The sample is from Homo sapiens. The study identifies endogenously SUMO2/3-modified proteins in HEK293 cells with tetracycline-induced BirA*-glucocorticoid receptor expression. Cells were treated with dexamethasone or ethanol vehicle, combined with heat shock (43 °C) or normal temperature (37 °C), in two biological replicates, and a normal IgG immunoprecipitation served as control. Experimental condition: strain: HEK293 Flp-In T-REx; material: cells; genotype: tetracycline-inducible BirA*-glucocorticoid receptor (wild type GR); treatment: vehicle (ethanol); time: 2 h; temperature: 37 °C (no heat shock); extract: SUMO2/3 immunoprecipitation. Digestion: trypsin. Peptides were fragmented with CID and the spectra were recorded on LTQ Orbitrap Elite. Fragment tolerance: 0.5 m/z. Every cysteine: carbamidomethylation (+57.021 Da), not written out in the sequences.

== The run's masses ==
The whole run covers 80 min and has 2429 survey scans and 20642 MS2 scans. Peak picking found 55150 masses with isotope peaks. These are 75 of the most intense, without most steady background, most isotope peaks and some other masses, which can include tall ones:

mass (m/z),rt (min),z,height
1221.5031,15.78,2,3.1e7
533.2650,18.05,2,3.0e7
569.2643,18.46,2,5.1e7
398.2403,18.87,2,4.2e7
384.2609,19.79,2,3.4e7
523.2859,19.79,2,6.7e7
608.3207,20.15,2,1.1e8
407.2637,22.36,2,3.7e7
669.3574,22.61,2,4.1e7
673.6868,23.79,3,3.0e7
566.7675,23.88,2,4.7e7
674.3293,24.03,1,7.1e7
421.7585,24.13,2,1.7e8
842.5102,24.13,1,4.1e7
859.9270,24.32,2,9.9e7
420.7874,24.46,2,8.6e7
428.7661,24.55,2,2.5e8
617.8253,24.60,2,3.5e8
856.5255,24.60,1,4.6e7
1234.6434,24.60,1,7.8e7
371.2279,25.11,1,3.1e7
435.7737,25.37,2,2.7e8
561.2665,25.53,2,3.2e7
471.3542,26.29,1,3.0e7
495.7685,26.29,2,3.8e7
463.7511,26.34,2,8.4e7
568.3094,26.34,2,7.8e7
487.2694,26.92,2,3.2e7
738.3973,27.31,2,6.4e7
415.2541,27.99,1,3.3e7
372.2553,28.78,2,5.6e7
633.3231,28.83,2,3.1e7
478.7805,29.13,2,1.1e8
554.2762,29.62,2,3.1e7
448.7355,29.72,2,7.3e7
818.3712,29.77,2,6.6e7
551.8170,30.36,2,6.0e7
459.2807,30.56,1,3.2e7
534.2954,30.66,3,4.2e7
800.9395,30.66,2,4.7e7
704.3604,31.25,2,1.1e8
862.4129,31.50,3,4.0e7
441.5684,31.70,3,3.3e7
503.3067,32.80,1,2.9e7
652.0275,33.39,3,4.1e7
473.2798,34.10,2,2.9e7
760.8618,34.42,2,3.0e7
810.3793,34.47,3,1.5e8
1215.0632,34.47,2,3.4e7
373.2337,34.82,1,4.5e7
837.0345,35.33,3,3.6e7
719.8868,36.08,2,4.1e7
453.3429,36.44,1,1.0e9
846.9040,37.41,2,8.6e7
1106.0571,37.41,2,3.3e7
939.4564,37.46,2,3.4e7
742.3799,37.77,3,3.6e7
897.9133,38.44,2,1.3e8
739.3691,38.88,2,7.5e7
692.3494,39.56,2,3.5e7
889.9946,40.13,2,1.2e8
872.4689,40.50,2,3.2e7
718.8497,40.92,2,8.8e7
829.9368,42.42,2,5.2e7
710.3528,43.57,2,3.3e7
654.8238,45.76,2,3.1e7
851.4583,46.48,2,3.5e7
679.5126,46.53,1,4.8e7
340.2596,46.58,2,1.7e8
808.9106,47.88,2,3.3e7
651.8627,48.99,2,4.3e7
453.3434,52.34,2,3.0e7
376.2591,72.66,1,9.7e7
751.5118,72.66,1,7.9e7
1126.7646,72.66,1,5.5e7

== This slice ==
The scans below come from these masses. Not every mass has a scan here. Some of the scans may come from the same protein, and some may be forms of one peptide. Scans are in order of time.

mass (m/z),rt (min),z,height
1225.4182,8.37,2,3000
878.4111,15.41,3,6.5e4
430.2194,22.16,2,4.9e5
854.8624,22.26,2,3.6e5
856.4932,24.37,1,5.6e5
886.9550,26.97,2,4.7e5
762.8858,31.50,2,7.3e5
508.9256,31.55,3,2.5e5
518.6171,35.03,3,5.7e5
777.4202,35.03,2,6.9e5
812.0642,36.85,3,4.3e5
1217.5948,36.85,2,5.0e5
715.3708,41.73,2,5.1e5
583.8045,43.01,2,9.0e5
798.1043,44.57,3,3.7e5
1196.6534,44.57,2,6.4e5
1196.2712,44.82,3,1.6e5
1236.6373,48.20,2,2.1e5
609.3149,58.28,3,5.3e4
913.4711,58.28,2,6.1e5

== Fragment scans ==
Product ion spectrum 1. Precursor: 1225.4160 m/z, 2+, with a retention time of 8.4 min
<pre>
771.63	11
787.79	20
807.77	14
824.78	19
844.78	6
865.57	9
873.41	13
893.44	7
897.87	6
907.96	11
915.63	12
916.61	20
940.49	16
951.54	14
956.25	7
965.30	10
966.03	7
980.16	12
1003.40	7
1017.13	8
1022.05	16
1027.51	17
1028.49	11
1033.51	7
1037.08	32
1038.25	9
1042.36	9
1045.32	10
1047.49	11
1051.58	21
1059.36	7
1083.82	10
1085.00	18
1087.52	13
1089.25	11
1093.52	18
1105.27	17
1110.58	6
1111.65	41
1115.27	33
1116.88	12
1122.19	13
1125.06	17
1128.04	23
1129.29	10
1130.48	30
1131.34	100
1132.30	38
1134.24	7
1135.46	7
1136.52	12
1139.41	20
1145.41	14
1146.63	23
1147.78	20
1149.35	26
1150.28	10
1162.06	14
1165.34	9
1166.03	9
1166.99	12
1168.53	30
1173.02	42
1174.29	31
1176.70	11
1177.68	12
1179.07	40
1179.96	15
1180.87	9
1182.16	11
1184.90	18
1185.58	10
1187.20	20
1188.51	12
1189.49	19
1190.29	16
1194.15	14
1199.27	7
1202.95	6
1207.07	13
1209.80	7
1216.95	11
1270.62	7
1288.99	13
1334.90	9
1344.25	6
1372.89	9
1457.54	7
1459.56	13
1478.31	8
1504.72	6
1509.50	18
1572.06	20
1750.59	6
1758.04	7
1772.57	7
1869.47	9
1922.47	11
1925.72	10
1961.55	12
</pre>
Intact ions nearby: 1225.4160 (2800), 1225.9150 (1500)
Possible sequences: unassigned

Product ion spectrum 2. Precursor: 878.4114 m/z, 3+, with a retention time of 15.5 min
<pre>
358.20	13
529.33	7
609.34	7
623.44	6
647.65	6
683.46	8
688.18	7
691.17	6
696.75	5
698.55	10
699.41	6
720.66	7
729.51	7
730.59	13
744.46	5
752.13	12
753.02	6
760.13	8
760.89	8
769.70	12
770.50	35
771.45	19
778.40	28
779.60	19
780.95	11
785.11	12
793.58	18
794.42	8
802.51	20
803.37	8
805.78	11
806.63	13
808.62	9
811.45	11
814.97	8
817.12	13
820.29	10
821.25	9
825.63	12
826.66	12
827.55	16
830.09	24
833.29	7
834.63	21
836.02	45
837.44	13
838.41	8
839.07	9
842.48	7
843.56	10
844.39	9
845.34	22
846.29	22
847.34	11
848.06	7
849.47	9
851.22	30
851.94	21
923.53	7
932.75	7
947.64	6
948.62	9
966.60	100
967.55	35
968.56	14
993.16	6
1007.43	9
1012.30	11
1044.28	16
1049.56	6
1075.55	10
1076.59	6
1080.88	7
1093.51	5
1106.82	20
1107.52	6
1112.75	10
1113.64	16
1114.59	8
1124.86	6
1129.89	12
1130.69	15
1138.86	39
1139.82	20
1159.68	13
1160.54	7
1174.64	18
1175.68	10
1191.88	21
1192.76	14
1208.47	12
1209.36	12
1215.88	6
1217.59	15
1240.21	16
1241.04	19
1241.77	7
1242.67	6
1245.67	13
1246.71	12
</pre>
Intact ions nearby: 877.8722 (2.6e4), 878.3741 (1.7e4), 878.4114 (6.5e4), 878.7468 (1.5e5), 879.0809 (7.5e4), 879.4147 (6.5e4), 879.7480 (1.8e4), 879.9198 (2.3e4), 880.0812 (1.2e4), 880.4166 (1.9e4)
Possible sequences: {"GPPGTHGTNQQVAM[Oxidation]QM[Oxidation]PVSTSHPNK": "very high"}
Source protein: Isoform 2 of Uncharacterized protein KIAA1958 (KIAA1958, Q8N8K9-2) (or a close relative)
Explained peaks:
358.20 → y3
623.44 → b13++
683.46 → y6
730.59 → y13++
770.50 → y7
771.45 → y7 iso1
834.63 → b16++
932.75 → b18++
947.64 → b10
948.62 → y9-H2O
966.60 → y9
967.55 → y9 iso1
1044.28 → y19++
1075.55 → b11
1076.59 → b11 iso1
1112.75 → y20++
1113.64 → y10
1114.59 → y10 iso1
1138.86 → b22++
1174.64 → b12
1175.68 → b12 iso1
1191.88 → y22++
1240.21 → y23++
1241.77 → y11
1242.67 → y11 iso1
1245.67 → b13
1246.71 → b13 iso1

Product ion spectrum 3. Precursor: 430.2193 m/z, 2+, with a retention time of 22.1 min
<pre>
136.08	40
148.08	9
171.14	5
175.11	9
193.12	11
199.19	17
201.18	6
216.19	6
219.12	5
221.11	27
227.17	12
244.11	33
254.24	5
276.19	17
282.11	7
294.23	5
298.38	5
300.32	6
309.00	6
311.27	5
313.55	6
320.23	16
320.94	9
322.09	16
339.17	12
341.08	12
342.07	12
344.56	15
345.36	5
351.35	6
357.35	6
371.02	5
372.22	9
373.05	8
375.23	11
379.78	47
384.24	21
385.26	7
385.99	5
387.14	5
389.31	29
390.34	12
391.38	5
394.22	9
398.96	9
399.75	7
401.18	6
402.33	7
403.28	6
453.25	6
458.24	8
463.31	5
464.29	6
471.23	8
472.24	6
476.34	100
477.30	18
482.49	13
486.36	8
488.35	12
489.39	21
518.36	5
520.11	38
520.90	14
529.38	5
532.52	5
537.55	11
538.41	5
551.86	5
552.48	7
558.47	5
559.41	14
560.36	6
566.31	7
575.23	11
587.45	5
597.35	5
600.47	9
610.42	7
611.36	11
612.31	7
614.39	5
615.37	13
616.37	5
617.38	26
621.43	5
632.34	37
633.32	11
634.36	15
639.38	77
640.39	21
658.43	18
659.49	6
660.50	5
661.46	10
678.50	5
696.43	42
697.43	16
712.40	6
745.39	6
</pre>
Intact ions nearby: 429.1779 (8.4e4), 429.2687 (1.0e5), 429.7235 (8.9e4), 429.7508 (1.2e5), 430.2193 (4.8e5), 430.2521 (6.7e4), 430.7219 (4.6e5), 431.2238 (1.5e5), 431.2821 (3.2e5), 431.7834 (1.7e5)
Possible sequences: {"YGYSITR": "very high"}
Source protein: Isoform 2 of Uncharacterized protein KIAA1958 (KIAA1958, Q8N8K9-2)
Explained peaks:
175.11 → y1
193.12 → a2
221.11 → b2
276.19 → y2
320.23 → y5++
384.24 → b3
385.26 → b3 iso1
389.31 → y3
453.25 → b4-H2O
471.23 → b4
476.34 → y4
477.30 → y4 iso1
566.31 → b5-H2O
621.43 → y5-H2O
639.38 → y5
640.39 → y5 iso1
678.50 → y6-H2O
696.43 → y6
697.43 → y6 iso1

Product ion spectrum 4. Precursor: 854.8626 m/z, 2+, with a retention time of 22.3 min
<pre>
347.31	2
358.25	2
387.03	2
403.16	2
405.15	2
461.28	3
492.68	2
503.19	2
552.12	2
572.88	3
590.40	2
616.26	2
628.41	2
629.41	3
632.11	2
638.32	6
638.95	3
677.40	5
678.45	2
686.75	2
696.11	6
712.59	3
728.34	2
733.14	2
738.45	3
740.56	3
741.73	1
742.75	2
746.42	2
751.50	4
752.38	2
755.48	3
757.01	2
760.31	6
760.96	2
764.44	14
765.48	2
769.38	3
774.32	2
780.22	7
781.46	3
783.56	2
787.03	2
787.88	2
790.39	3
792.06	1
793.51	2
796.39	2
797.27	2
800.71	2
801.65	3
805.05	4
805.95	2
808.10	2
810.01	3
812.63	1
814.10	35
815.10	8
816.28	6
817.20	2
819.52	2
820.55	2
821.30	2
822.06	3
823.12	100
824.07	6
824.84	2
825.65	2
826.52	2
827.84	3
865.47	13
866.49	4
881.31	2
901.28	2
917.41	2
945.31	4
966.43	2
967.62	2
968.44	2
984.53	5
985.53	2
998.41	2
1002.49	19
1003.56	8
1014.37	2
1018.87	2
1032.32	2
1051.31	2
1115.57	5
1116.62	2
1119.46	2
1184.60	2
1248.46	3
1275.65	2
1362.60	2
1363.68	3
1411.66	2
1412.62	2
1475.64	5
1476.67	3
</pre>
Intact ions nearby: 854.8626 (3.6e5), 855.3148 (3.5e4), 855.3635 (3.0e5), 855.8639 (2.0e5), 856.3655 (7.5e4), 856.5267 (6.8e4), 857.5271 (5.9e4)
Possible sequences: {"[Acetyl]-M[Oxidation]EDCLHTSSENLSK": "very high"}
Source protein: Isoform 2 of Uncharacterized protein KIAA1958 (KIAA1958, Q8N8K9-2) (or a close relative)
Explained peaks:
461.28 → y4
590.40 → y5
638.32 → y11++
677.40 → y6
678.45 → y6 iso1
764.44 → y7
765.48 → y7 iso1
865.47 → y8
866.49 → y8 iso1
945.31 → b7
984.53 → y9-H2O
1002.49 → y9
1003.56 → y9 iso1
1032.32 → b8
1115.57 → y10
1116.62 → y10 iso1
1248.46 → b10
1275.65 → y11
1362.60 → b11
1475.64 → b12
1476.67 → b12 iso1

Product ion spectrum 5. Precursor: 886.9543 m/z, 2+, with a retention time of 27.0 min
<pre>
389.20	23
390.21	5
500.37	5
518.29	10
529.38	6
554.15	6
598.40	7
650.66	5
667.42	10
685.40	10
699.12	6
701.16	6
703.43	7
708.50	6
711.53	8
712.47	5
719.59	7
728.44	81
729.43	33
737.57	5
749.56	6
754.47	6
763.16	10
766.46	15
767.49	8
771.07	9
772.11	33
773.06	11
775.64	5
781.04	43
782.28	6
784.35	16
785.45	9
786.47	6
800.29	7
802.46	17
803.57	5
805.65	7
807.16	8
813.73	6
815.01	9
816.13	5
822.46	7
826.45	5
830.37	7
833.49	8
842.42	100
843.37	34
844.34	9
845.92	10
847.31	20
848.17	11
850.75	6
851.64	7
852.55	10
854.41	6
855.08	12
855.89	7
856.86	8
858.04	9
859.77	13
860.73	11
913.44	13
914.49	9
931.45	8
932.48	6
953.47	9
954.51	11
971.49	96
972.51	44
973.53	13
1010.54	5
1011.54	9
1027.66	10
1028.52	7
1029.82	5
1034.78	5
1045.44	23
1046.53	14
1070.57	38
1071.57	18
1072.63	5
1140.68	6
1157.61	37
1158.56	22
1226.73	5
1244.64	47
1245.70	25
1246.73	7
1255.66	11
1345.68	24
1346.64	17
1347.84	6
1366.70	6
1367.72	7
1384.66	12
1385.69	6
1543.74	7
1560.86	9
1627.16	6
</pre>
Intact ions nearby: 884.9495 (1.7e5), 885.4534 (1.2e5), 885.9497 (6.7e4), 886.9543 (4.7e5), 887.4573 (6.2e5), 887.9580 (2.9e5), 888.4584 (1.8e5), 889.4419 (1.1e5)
Possible sequences: {"IVSQTSSVENPLENQK": "very high"}
Source protein: Isoform 3 of E3 SUMO-protein ligase ZNF451 (ZNF451, Q9Y4E5-4)
Explained peaks:
389.20 → y3
390.21 → y3 iso1
518.29 → y4
529.38 → b5
598.40 → b6-H2O
685.40 → b7-H2O
703.43 → b7
728.44 → y6
729.43 → y6 iso1
737.57 → y13++
772.11 → y14-H2O++
781.04 → y14++
784.35 → b8-H2O
802.46 → b8
803.57 → b8 iso1
842.42 → y7
843.37 → y7 iso1
913.44 → b9-H2O
931.45 → b9
953.47 → y8-H2O
954.51 → y8-NH3
971.49 → y8
972.51 → y8 iso1
1045.44 → b10
1046.53 → b10 iso1
1070.57 → y9
1071.57 → y9 iso1
1157.61 → y10
1158.56 → y10 iso1
1244.64 → y11
1245.70 → y11 iso1
1255.66 → b12
1345.68 → y12
1346.64 → y12 iso1
1366.70 → b13-H2O
1367.72 → b13-NH3
1384.66 → b13
1385.69 → b13 iso1
1543.74 → y14-NH3
1560.86 → y14

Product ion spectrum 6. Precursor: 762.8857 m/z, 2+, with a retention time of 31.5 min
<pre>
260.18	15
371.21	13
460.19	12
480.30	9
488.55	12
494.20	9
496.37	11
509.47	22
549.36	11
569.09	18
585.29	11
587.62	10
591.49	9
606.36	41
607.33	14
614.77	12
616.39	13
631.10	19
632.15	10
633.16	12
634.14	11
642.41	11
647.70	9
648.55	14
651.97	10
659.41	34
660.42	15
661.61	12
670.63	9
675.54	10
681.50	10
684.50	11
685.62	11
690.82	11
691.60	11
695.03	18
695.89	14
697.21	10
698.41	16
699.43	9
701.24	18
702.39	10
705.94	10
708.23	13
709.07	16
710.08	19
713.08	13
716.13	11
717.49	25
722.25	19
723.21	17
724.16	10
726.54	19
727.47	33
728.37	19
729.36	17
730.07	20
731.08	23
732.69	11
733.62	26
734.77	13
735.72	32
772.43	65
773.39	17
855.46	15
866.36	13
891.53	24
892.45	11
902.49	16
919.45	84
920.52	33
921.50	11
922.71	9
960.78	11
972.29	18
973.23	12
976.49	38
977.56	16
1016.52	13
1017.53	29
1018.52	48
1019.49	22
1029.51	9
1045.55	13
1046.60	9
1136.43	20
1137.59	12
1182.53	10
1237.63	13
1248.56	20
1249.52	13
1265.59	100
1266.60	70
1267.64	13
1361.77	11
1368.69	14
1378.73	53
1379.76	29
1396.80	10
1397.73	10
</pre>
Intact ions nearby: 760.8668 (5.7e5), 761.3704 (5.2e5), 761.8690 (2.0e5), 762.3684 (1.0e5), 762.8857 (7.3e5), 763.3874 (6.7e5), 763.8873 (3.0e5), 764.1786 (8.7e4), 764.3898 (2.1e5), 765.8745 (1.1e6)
Possible sequences: {"RPQNYLFGCELK": "very high"}
Source protein: Nucleophosmin (NPM1, P06748)
Explained peaks:
260.18 → y2
371.21 → y3-H2O
496.37 → b4
549.36 → y4
606.36 → y5
607.33 → y5 iso1
642.41 → b5-NH3
659.41 → b5
660.42 → b5 iso1
772.43 → b6
773.39 → b6 iso1
866.36 → y7
902.49 → b7-NH3
919.45 → b7
920.52 → b7 iso1
976.49 → b8
977.56 → b8 iso1
1029.51 → y8
1248.56 → b10-NH3
1249.52 → b10-NH3 iso1
1265.59 → b10
1266.60 → b10 iso1
1368.69 → y11
1378.73 → b11
1379.76 → b11 iso1

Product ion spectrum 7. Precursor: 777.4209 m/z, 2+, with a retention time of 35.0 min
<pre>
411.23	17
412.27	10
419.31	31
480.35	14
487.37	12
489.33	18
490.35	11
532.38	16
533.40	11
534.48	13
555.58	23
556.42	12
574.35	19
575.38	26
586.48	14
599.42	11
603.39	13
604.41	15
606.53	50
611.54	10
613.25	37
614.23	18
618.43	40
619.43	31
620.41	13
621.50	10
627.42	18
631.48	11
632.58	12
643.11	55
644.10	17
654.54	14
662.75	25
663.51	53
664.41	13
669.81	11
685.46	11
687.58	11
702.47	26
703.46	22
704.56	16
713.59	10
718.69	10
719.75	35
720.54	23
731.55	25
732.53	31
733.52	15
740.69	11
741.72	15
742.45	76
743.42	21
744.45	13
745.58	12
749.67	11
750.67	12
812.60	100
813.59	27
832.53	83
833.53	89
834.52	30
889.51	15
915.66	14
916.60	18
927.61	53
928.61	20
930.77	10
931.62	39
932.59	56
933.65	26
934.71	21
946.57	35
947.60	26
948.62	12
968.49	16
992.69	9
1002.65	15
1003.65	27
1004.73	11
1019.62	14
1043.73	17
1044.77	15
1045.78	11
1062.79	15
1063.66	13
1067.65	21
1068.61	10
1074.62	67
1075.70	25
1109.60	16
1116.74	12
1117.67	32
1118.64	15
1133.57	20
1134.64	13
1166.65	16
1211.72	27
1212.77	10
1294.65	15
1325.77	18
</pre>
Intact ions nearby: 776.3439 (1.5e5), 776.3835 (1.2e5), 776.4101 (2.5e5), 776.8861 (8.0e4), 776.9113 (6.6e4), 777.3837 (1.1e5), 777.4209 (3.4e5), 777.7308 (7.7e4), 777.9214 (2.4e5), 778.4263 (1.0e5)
Possible sequences: {"TQIHFDPEVVQIK": "very high"}
Source protein: MAP3K12-binding inhibitory protein 1 (MBIP, Q9NS73)
Explained peaks:
480.35 → b4
487.37 → y4
586.48 → y5
599.42 → a5
606.53 → y10++
627.42 → b5
742.45 → b6
743.42 → b6 iso1
812.60 → y7
813.59 → y7 iso1
927.61 → y8
928.61 → y8 iso1
968.49 → b8
1067.65 → b9
1068.61 → b9 iso1
1074.62 → y9
1075.70 → y9 iso1
1166.65 → b10
1211.72 → y10
1212.77 → y10 iso1
1294.65 → b11

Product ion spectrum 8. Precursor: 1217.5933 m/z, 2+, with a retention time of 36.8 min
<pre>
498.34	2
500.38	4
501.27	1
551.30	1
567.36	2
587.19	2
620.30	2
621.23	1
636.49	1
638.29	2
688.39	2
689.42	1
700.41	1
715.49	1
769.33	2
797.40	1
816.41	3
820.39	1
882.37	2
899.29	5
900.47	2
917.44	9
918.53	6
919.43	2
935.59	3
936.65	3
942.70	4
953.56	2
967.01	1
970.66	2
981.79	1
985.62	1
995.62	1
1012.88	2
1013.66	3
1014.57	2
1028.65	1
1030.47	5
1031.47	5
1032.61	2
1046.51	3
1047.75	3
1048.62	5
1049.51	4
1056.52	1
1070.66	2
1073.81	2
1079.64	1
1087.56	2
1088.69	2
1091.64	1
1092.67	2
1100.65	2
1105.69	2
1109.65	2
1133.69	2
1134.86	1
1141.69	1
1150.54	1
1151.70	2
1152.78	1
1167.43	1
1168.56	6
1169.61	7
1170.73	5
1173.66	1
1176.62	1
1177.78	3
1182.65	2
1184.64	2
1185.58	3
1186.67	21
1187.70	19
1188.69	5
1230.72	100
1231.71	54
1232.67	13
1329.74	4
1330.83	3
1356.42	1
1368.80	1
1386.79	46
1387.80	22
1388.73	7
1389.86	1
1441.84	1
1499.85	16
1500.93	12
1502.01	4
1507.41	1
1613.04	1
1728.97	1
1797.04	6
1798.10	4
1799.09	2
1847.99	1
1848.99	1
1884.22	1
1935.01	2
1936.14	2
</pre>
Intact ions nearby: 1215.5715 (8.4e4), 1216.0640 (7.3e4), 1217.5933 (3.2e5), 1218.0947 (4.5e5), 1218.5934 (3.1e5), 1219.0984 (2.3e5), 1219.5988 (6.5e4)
Possible sequences: {"SFNSDSPSIIGVPSETQTSPVER": "very high"}
Source protein: Isoform 2 of Uncharacterized protein KIAA1958 (KIAA1958, Q8N8K9-2) (or a close relative)
Explained peaks:
500.38 → y4
501.27 → y4 iso1
620.30 → b6-H2O
816.41 → y7
899.29 → y17++
917.44 → b9-H2O
935.59 → b9
936.65 → b9 iso1
942.70 → y18++
1030.47 → b10-H2O
1031.47 → b10-NH3
1032.61 → b10-NH3 iso1
1046.51 → y9
1048.62 → b10
1049.51 → b10 iso1
1087.56 → b11-H2O
1088.69 → b11-H2O iso1
1105.69 → b11
1186.67 → b12-H2O
1187.70 → b12-H2O iso1
1230.72 → y11
1231.71 → y11 iso1
1329.74 → y12
1330.83 → y12 iso1
1386.79 → y13
1387.80 → y13 iso1
1388.73 → b14
1389.86 → b14 iso1
1499.85 → y14
1500.93 → y14 iso1
1797.04 → y17
1798.10 → y17 iso1

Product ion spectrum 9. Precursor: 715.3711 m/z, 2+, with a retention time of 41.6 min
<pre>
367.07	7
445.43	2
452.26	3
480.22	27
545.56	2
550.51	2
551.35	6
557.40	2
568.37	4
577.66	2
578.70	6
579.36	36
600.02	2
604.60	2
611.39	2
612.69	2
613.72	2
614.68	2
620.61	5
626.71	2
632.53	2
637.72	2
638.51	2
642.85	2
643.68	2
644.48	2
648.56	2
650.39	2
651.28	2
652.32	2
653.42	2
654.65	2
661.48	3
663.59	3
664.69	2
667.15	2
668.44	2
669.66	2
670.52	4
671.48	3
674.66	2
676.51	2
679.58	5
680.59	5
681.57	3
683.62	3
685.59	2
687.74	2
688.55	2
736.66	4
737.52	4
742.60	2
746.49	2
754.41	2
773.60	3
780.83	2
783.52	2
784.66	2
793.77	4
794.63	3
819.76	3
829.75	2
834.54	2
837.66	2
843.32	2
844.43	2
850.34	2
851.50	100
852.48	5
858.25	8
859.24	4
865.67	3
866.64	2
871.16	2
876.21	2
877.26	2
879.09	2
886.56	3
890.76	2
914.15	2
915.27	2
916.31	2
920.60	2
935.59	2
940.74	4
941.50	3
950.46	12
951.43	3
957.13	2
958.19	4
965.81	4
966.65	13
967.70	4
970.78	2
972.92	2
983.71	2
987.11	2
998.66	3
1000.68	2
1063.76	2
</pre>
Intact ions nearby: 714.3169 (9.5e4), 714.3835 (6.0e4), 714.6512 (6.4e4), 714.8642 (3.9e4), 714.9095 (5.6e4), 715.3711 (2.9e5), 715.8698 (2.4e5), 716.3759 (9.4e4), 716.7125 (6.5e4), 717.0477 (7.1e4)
Possible sequences: {"[Gln->pyro-Glu]-QPSALVPSVTEYR": "very high"}
Source protein: Myb-related protein B (MYBL2, P10244)
Explained peaks:
367.07 → b4
452.26 → a5
480.22 → b5
568.37 → y4
579.36 → b6
844.43 → b9-H2O
851.50 → y7
852.48 → y7 iso1
950.46 → y8
951.43 → y8 iso1

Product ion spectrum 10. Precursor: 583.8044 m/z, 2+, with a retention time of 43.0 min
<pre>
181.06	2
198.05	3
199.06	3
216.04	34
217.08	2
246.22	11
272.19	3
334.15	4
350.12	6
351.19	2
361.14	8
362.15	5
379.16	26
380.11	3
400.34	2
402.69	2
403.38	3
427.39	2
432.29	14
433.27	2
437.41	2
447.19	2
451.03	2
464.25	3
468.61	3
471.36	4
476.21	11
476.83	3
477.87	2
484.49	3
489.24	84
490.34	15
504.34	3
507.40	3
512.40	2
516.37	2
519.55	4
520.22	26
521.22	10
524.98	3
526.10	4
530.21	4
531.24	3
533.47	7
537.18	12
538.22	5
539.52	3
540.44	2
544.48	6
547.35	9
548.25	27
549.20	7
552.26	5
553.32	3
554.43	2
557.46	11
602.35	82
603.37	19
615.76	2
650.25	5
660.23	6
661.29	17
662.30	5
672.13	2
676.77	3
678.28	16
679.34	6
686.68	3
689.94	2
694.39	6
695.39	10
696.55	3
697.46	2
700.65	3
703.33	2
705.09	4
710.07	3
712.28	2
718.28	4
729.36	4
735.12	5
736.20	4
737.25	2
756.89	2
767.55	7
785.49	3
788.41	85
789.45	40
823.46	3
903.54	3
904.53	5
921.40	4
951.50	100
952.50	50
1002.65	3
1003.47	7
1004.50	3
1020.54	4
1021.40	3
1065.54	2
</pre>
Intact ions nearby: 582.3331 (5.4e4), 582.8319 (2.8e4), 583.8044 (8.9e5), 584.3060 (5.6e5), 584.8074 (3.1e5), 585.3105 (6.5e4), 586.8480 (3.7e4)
Possible sequences: {"TNYWIGWVK": "very high"}
Explained peaks:
198.05 → b2-H2O
199.06 → b2-NH3
216.04 → b2
246.22 → y2
361.14 → b3-H2O
379.16 → b3
380.11 → b3 iso1
432.29 → y3
433.27 → y3 iso1
476.21 → y7++
489.24 → y4
490.34 → y4 iso1
537.18 → a4
547.35 → b4-H2O
548.25 → b4-NH3
549.20 → b4-NH3 iso1
602.35 → y5
603.37 → y5 iso1
661.29 → b5-NH3
662.30 → b5-NH3 iso1
678.28 → b5
679.34 → b5 iso1
718.28 → b6-NH3
788.41 → y6
789.45 → y6 iso1
921.40 → b7
951.50 → y7
952.50 → y7 iso1
1003.47 → b8-NH3
1004.50 → b8-NH3 iso1
1020.54 → b8
1021.40 → b8 iso1
1065.54 → y8

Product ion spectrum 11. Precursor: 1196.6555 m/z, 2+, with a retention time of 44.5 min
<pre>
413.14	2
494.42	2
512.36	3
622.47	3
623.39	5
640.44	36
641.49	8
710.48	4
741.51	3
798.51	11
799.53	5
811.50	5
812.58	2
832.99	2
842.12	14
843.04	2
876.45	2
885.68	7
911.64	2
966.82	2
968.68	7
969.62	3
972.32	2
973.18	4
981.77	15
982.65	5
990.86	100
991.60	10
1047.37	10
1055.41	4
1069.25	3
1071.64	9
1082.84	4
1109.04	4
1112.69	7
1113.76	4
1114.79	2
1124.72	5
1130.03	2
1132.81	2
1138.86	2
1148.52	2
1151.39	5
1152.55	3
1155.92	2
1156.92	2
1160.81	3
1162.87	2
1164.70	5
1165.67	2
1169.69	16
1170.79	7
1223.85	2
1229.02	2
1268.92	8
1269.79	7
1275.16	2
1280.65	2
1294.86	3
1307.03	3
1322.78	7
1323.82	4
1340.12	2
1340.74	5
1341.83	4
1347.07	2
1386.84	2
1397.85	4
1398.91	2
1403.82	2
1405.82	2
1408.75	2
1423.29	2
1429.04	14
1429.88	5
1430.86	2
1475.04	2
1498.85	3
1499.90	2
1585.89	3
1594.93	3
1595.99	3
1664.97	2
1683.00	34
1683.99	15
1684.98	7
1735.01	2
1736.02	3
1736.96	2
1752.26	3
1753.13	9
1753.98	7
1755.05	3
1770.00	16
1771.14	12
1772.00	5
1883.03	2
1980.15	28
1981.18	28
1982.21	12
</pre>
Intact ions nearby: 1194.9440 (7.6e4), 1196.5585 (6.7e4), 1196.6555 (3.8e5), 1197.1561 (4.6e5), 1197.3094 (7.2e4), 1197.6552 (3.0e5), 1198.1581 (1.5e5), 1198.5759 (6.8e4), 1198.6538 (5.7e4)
Possible sequences: {"GELIPISPSTEVGGSGIGTPPSVLK": "very high"}
Source protein: Myb-related protein B (MYBL2, P10244)
Explained peaks:
622.47 → y6-H2O
640.44 → y6
641.49 → y6 iso1
710.48 → b7
741.51 → y7
798.51 → y8
799.53 → y8 iso1
842.12 → y18++
885.68 → y19++
911.64 → y9
968.68 → y10
969.62 → y10 iso1
981.77 → y21-H2O++
990.86 → y21++
1047.37 → y22++
1112.69 → y12
1113.76 → y12 iso1
1124.72 → b11
1169.69 → y13
1170.79 → y13 iso1
1268.92 → y14
1269.79 → y14 iso1
1397.85 → y15
1398.91 → y15 iso1
1498.85 → y16
1499.90 → y16 iso1
1585.89 → y17
1594.93 → b17
1595.99 → b17 iso1
1664.97 → y18-H2O
1683.00 → y18
1683.99 → y18 iso1
1735.01 → b19-H2O
1770.00 → y19
1771.14 → y19 iso1
1883.03 → y20
1980.15 → y21
1981.18 → y21 iso1

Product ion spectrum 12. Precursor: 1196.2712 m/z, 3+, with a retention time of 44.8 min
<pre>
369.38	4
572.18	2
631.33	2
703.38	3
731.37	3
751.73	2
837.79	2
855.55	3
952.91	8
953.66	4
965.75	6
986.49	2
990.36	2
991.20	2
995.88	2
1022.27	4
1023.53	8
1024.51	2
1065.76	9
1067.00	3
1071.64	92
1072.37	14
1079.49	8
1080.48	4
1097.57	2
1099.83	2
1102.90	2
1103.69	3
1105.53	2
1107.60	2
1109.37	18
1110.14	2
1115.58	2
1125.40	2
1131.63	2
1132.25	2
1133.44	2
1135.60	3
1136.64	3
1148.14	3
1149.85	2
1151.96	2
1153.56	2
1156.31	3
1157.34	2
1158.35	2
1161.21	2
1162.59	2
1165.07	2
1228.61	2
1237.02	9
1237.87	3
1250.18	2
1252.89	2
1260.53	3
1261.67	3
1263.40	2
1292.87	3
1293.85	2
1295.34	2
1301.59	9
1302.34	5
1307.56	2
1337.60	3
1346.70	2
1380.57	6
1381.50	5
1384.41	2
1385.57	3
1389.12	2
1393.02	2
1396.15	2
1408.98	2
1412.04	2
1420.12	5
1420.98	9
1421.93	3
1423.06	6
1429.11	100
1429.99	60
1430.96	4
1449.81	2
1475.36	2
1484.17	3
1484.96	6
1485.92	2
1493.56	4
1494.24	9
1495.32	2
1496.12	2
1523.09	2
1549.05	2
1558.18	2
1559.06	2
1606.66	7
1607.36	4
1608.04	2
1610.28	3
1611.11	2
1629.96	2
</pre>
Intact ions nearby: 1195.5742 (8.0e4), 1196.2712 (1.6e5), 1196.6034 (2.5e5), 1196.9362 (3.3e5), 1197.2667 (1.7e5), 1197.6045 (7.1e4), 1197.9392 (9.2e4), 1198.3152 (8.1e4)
Possible sequences: {"FDLPEEPSAEDSINNSLVQLQASHQQQVLPPR": "very high"}
Source protein: Myb-related protein B (MYBL2, P10244)
Explained peaks:
369.38 → y3
731.37 → b6
1022.27 → y18++
1071.64 → y29+++
1079.49 → y19++
1109.37 → y30+++
1135.60 → y20++
1237.02 → y22++
1301.59 → y23++
1429.11 → y26++
1629.96 → y14

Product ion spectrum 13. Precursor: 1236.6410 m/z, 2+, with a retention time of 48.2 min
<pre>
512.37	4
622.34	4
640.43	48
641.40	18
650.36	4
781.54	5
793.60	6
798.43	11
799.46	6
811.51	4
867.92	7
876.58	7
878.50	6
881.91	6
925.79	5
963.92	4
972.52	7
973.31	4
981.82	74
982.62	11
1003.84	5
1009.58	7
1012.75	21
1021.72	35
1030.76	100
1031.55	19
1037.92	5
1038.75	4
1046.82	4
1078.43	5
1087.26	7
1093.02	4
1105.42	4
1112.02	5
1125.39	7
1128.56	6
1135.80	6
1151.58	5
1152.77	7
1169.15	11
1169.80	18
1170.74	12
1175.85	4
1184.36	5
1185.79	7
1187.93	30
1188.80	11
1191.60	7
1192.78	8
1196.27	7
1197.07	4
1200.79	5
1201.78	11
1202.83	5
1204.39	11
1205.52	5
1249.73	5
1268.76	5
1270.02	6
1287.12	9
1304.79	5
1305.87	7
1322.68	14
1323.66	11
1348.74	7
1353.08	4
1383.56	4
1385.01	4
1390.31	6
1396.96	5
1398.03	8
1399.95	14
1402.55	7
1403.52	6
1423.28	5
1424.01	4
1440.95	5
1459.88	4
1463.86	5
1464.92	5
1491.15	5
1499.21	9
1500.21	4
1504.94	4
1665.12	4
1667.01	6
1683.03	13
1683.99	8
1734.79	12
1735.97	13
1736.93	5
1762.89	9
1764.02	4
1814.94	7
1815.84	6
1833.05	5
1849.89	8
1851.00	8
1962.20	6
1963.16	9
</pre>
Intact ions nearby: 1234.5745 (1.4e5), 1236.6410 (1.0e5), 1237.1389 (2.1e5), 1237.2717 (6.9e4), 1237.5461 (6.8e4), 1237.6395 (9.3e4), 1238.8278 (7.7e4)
Relative to scan 11, this peptide measures about 79.97 Da heavier. The peaks in common include that scan's y6, y8, y13, y14, y15 and y18. Shifted by that mass, divided by the ion's charge: scan 11's b11 to 1204.39, y19 to 1849.89, y20 to 1963.16, y21++ to 1030.76, y22++ to 1087.26.
Possible sequences: {"GELIPIS[Phospho]PSTEVGGSGIGTPPSVLK": "low", "GELIPISPS[Phospho]TEVGGSGIGTPPSVLK": "very low", "GELIPISPST[Phospho]EVGGSGIGTPPSVLK": "very low"}
Source protein: Myb-related protein B (MYBL2, P10244)
Explained peaks, assuming the first:
640.43 → y6
641.40 → y6 iso1
781.54 → y8-NH3
793.60 → y17++
798.43 → y8
799.46 → y8 iso1
876.58 → b9-H3PO4
981.82 → y21-H3PO4++ or y20++
1021.72 → y21-H2O++
1030.76 → y21++
1087.26 → y22++
1152.77 → y13-NH3
1169.80 → y13
1170.74 → y13 iso1
1187.93 → parent-H3PO4++
1204.39 → b11
1268.76 → y14
1398.03 → y15
1463.86 → b16-H3PO4
1464.92 → b16-H3PO4 iso1
1504.94 → b15
1683.03 → y18
1683.99 → y18 iso1
1734.79 → b19-H3PO4
1735.97 → b19-H3PO4 iso1
1814.94 → b19-H2O
1815.84 → b19-H2O iso1
1849.89 → y19
1851.00 → y19 iso1
1962.20 → y21-H3PO4
1963.16 → y20

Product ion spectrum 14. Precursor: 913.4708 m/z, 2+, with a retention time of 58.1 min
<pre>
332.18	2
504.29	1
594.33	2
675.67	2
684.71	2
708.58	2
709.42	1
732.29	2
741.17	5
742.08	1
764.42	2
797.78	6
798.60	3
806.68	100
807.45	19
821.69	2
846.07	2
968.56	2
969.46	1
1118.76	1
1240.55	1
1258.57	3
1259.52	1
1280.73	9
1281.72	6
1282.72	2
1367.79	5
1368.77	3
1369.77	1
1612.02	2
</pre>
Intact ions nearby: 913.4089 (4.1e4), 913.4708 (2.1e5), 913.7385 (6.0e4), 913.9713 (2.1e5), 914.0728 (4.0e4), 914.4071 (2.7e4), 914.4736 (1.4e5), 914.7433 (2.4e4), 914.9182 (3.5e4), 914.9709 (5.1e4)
Possible sequences: {"TLPFSPSQFLNFWNK": "very high"}
Source protein: Myb-related protein B (MYBL2, P10244)
Explained peaks:
594.33 → y4
684.71 → y11++
708.58 → y5
709.42 → y5 iso1
797.78 → y13-H2O++
806.68 → y13++
968.56 → y7
969.46 → y7 iso1
1118.76 → b10
1280.73 → y10
1281.72 → y10 iso1
1367.79 → y11
1368.77 → y11 iso1

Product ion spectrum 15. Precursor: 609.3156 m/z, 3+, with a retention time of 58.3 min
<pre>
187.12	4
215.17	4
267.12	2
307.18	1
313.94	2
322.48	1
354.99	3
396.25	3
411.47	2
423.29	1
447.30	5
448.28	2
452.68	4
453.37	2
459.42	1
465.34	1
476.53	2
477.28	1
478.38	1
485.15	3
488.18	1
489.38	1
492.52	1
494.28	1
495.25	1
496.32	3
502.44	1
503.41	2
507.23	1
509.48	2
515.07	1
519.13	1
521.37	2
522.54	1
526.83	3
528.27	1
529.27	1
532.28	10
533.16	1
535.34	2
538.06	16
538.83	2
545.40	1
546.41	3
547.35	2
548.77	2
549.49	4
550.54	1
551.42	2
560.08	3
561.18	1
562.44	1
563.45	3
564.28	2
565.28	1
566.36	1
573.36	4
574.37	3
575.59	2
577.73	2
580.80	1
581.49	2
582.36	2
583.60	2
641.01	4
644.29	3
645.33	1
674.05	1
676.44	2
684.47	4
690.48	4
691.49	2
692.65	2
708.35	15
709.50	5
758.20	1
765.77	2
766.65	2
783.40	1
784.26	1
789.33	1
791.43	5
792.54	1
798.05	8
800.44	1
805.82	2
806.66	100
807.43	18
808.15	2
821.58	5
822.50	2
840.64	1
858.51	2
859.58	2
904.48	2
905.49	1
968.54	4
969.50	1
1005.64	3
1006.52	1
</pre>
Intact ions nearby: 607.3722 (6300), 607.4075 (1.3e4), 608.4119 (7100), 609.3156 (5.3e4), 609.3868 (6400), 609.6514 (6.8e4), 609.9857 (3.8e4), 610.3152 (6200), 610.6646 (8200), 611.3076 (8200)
Same neutral mass as scan 14, at another charge and at about the same time. Recurring here: that scan's y5, y7, y11++ and y13++.
Possible sequences: {"TLPFSPSQFLNFWNK": "very high"}
Source protein: Myb-related protein B (MYBL2, P10244)
Explained peaks:
187.12 → a2
215.17 → b2
447.30 → y3
448.28 → y3 iso1
546.41 → b5
548.77 → y8++
641.01 → y10++
684.47 → y11++
708.35 → y5
709.50 → y5 iso1
806.66 → y13++
821.58 → y6
822.50 → y6 iso1
858.51 → b8
859.58 → b8 iso1
968.54 → y7
969.50 → y7 iso1
1005.64 → b9
1006.52 → b9 iso1

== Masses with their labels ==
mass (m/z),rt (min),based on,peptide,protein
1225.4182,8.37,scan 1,unassigned,-
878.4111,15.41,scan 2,GPPGTHGTNQQVAM[Oxidation]QM[Oxidation]PVSTSHPNK,Isoform 2 of Uncharacterized protein KIAA1958 (Q8N8K9-2) (or a close relative)
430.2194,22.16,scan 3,YGYSITR,Isoform 2 of Uncharacterized protein KIAA1958 (Q8N8K9-2)
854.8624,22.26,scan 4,[Acetyl]-M[Oxidation]EDCLHTSSENLSK,Isoform 2 of Uncharacterized protein KIAA1958 (Q8N8K9-2) (or a close relative)
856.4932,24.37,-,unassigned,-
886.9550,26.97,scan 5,IVSQTSSVENPLENQK,ZNF451
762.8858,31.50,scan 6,RPQNYLFGCELK,NPM1
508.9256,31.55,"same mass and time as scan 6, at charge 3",RPQNYLFGCELK,NPM1
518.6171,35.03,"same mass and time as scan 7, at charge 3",TQIHFDPEVVQIK,MBIP
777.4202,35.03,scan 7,TQIHFDPEVVQIK,MBIP
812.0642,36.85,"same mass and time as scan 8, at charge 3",SFNSDSPSIIGVPSETQTSPVER,Isoform 2 of Uncharacterized protein KIAA1958 (Q8N8K9-2) (or a close relative)
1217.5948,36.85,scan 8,SFNSDSPSIIGVPSETQTSPVER,Isoform 2 of Uncharacterized protein KIAA1958 (Q8N8K9-2) (or a close relative)
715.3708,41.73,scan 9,[Gln->pyro-Glu]-QPSALVPSVTEYR,MYBL2
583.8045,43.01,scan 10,TNYWIGWVK,-
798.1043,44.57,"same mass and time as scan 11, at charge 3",GELIPISPSTEVGGSGIGTPPSVLK,MYBL2
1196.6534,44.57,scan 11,GELIPISPSTEVGGSGIGTPPSVLK,MYBL2
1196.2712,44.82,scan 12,FDLPEEPSAEDSINNSLVQLQASHQQQVLPPR,MYBL2
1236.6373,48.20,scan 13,GELIPIS[Phospho]PSTEVGGSGIGTPPSVLK (site uncertain),MYBL2
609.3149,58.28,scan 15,TLPFSPSQFLNFWNK,MYBL2
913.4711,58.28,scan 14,TLPFSPSQFLNFWNK,MYBL2

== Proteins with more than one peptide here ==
- Scans 2, 3, 4 and 8: 4 peptides of Isoform 2 of Uncharacterized protein KIAA1958 (KIAA1958, Q8N8K9-2). These scans cover residues 1-14, 79-101, 295-319 and 481-487 of its 738 residues. 3 of the peptides could also come from a close relative.
- Scans 9, 11, 12, 13, 14 and 15: 4 peptides of Myb-related protein B (MYBL2, P10244). These scans cover residues 328-372, 387-411 and 448-462 of its 700 residues.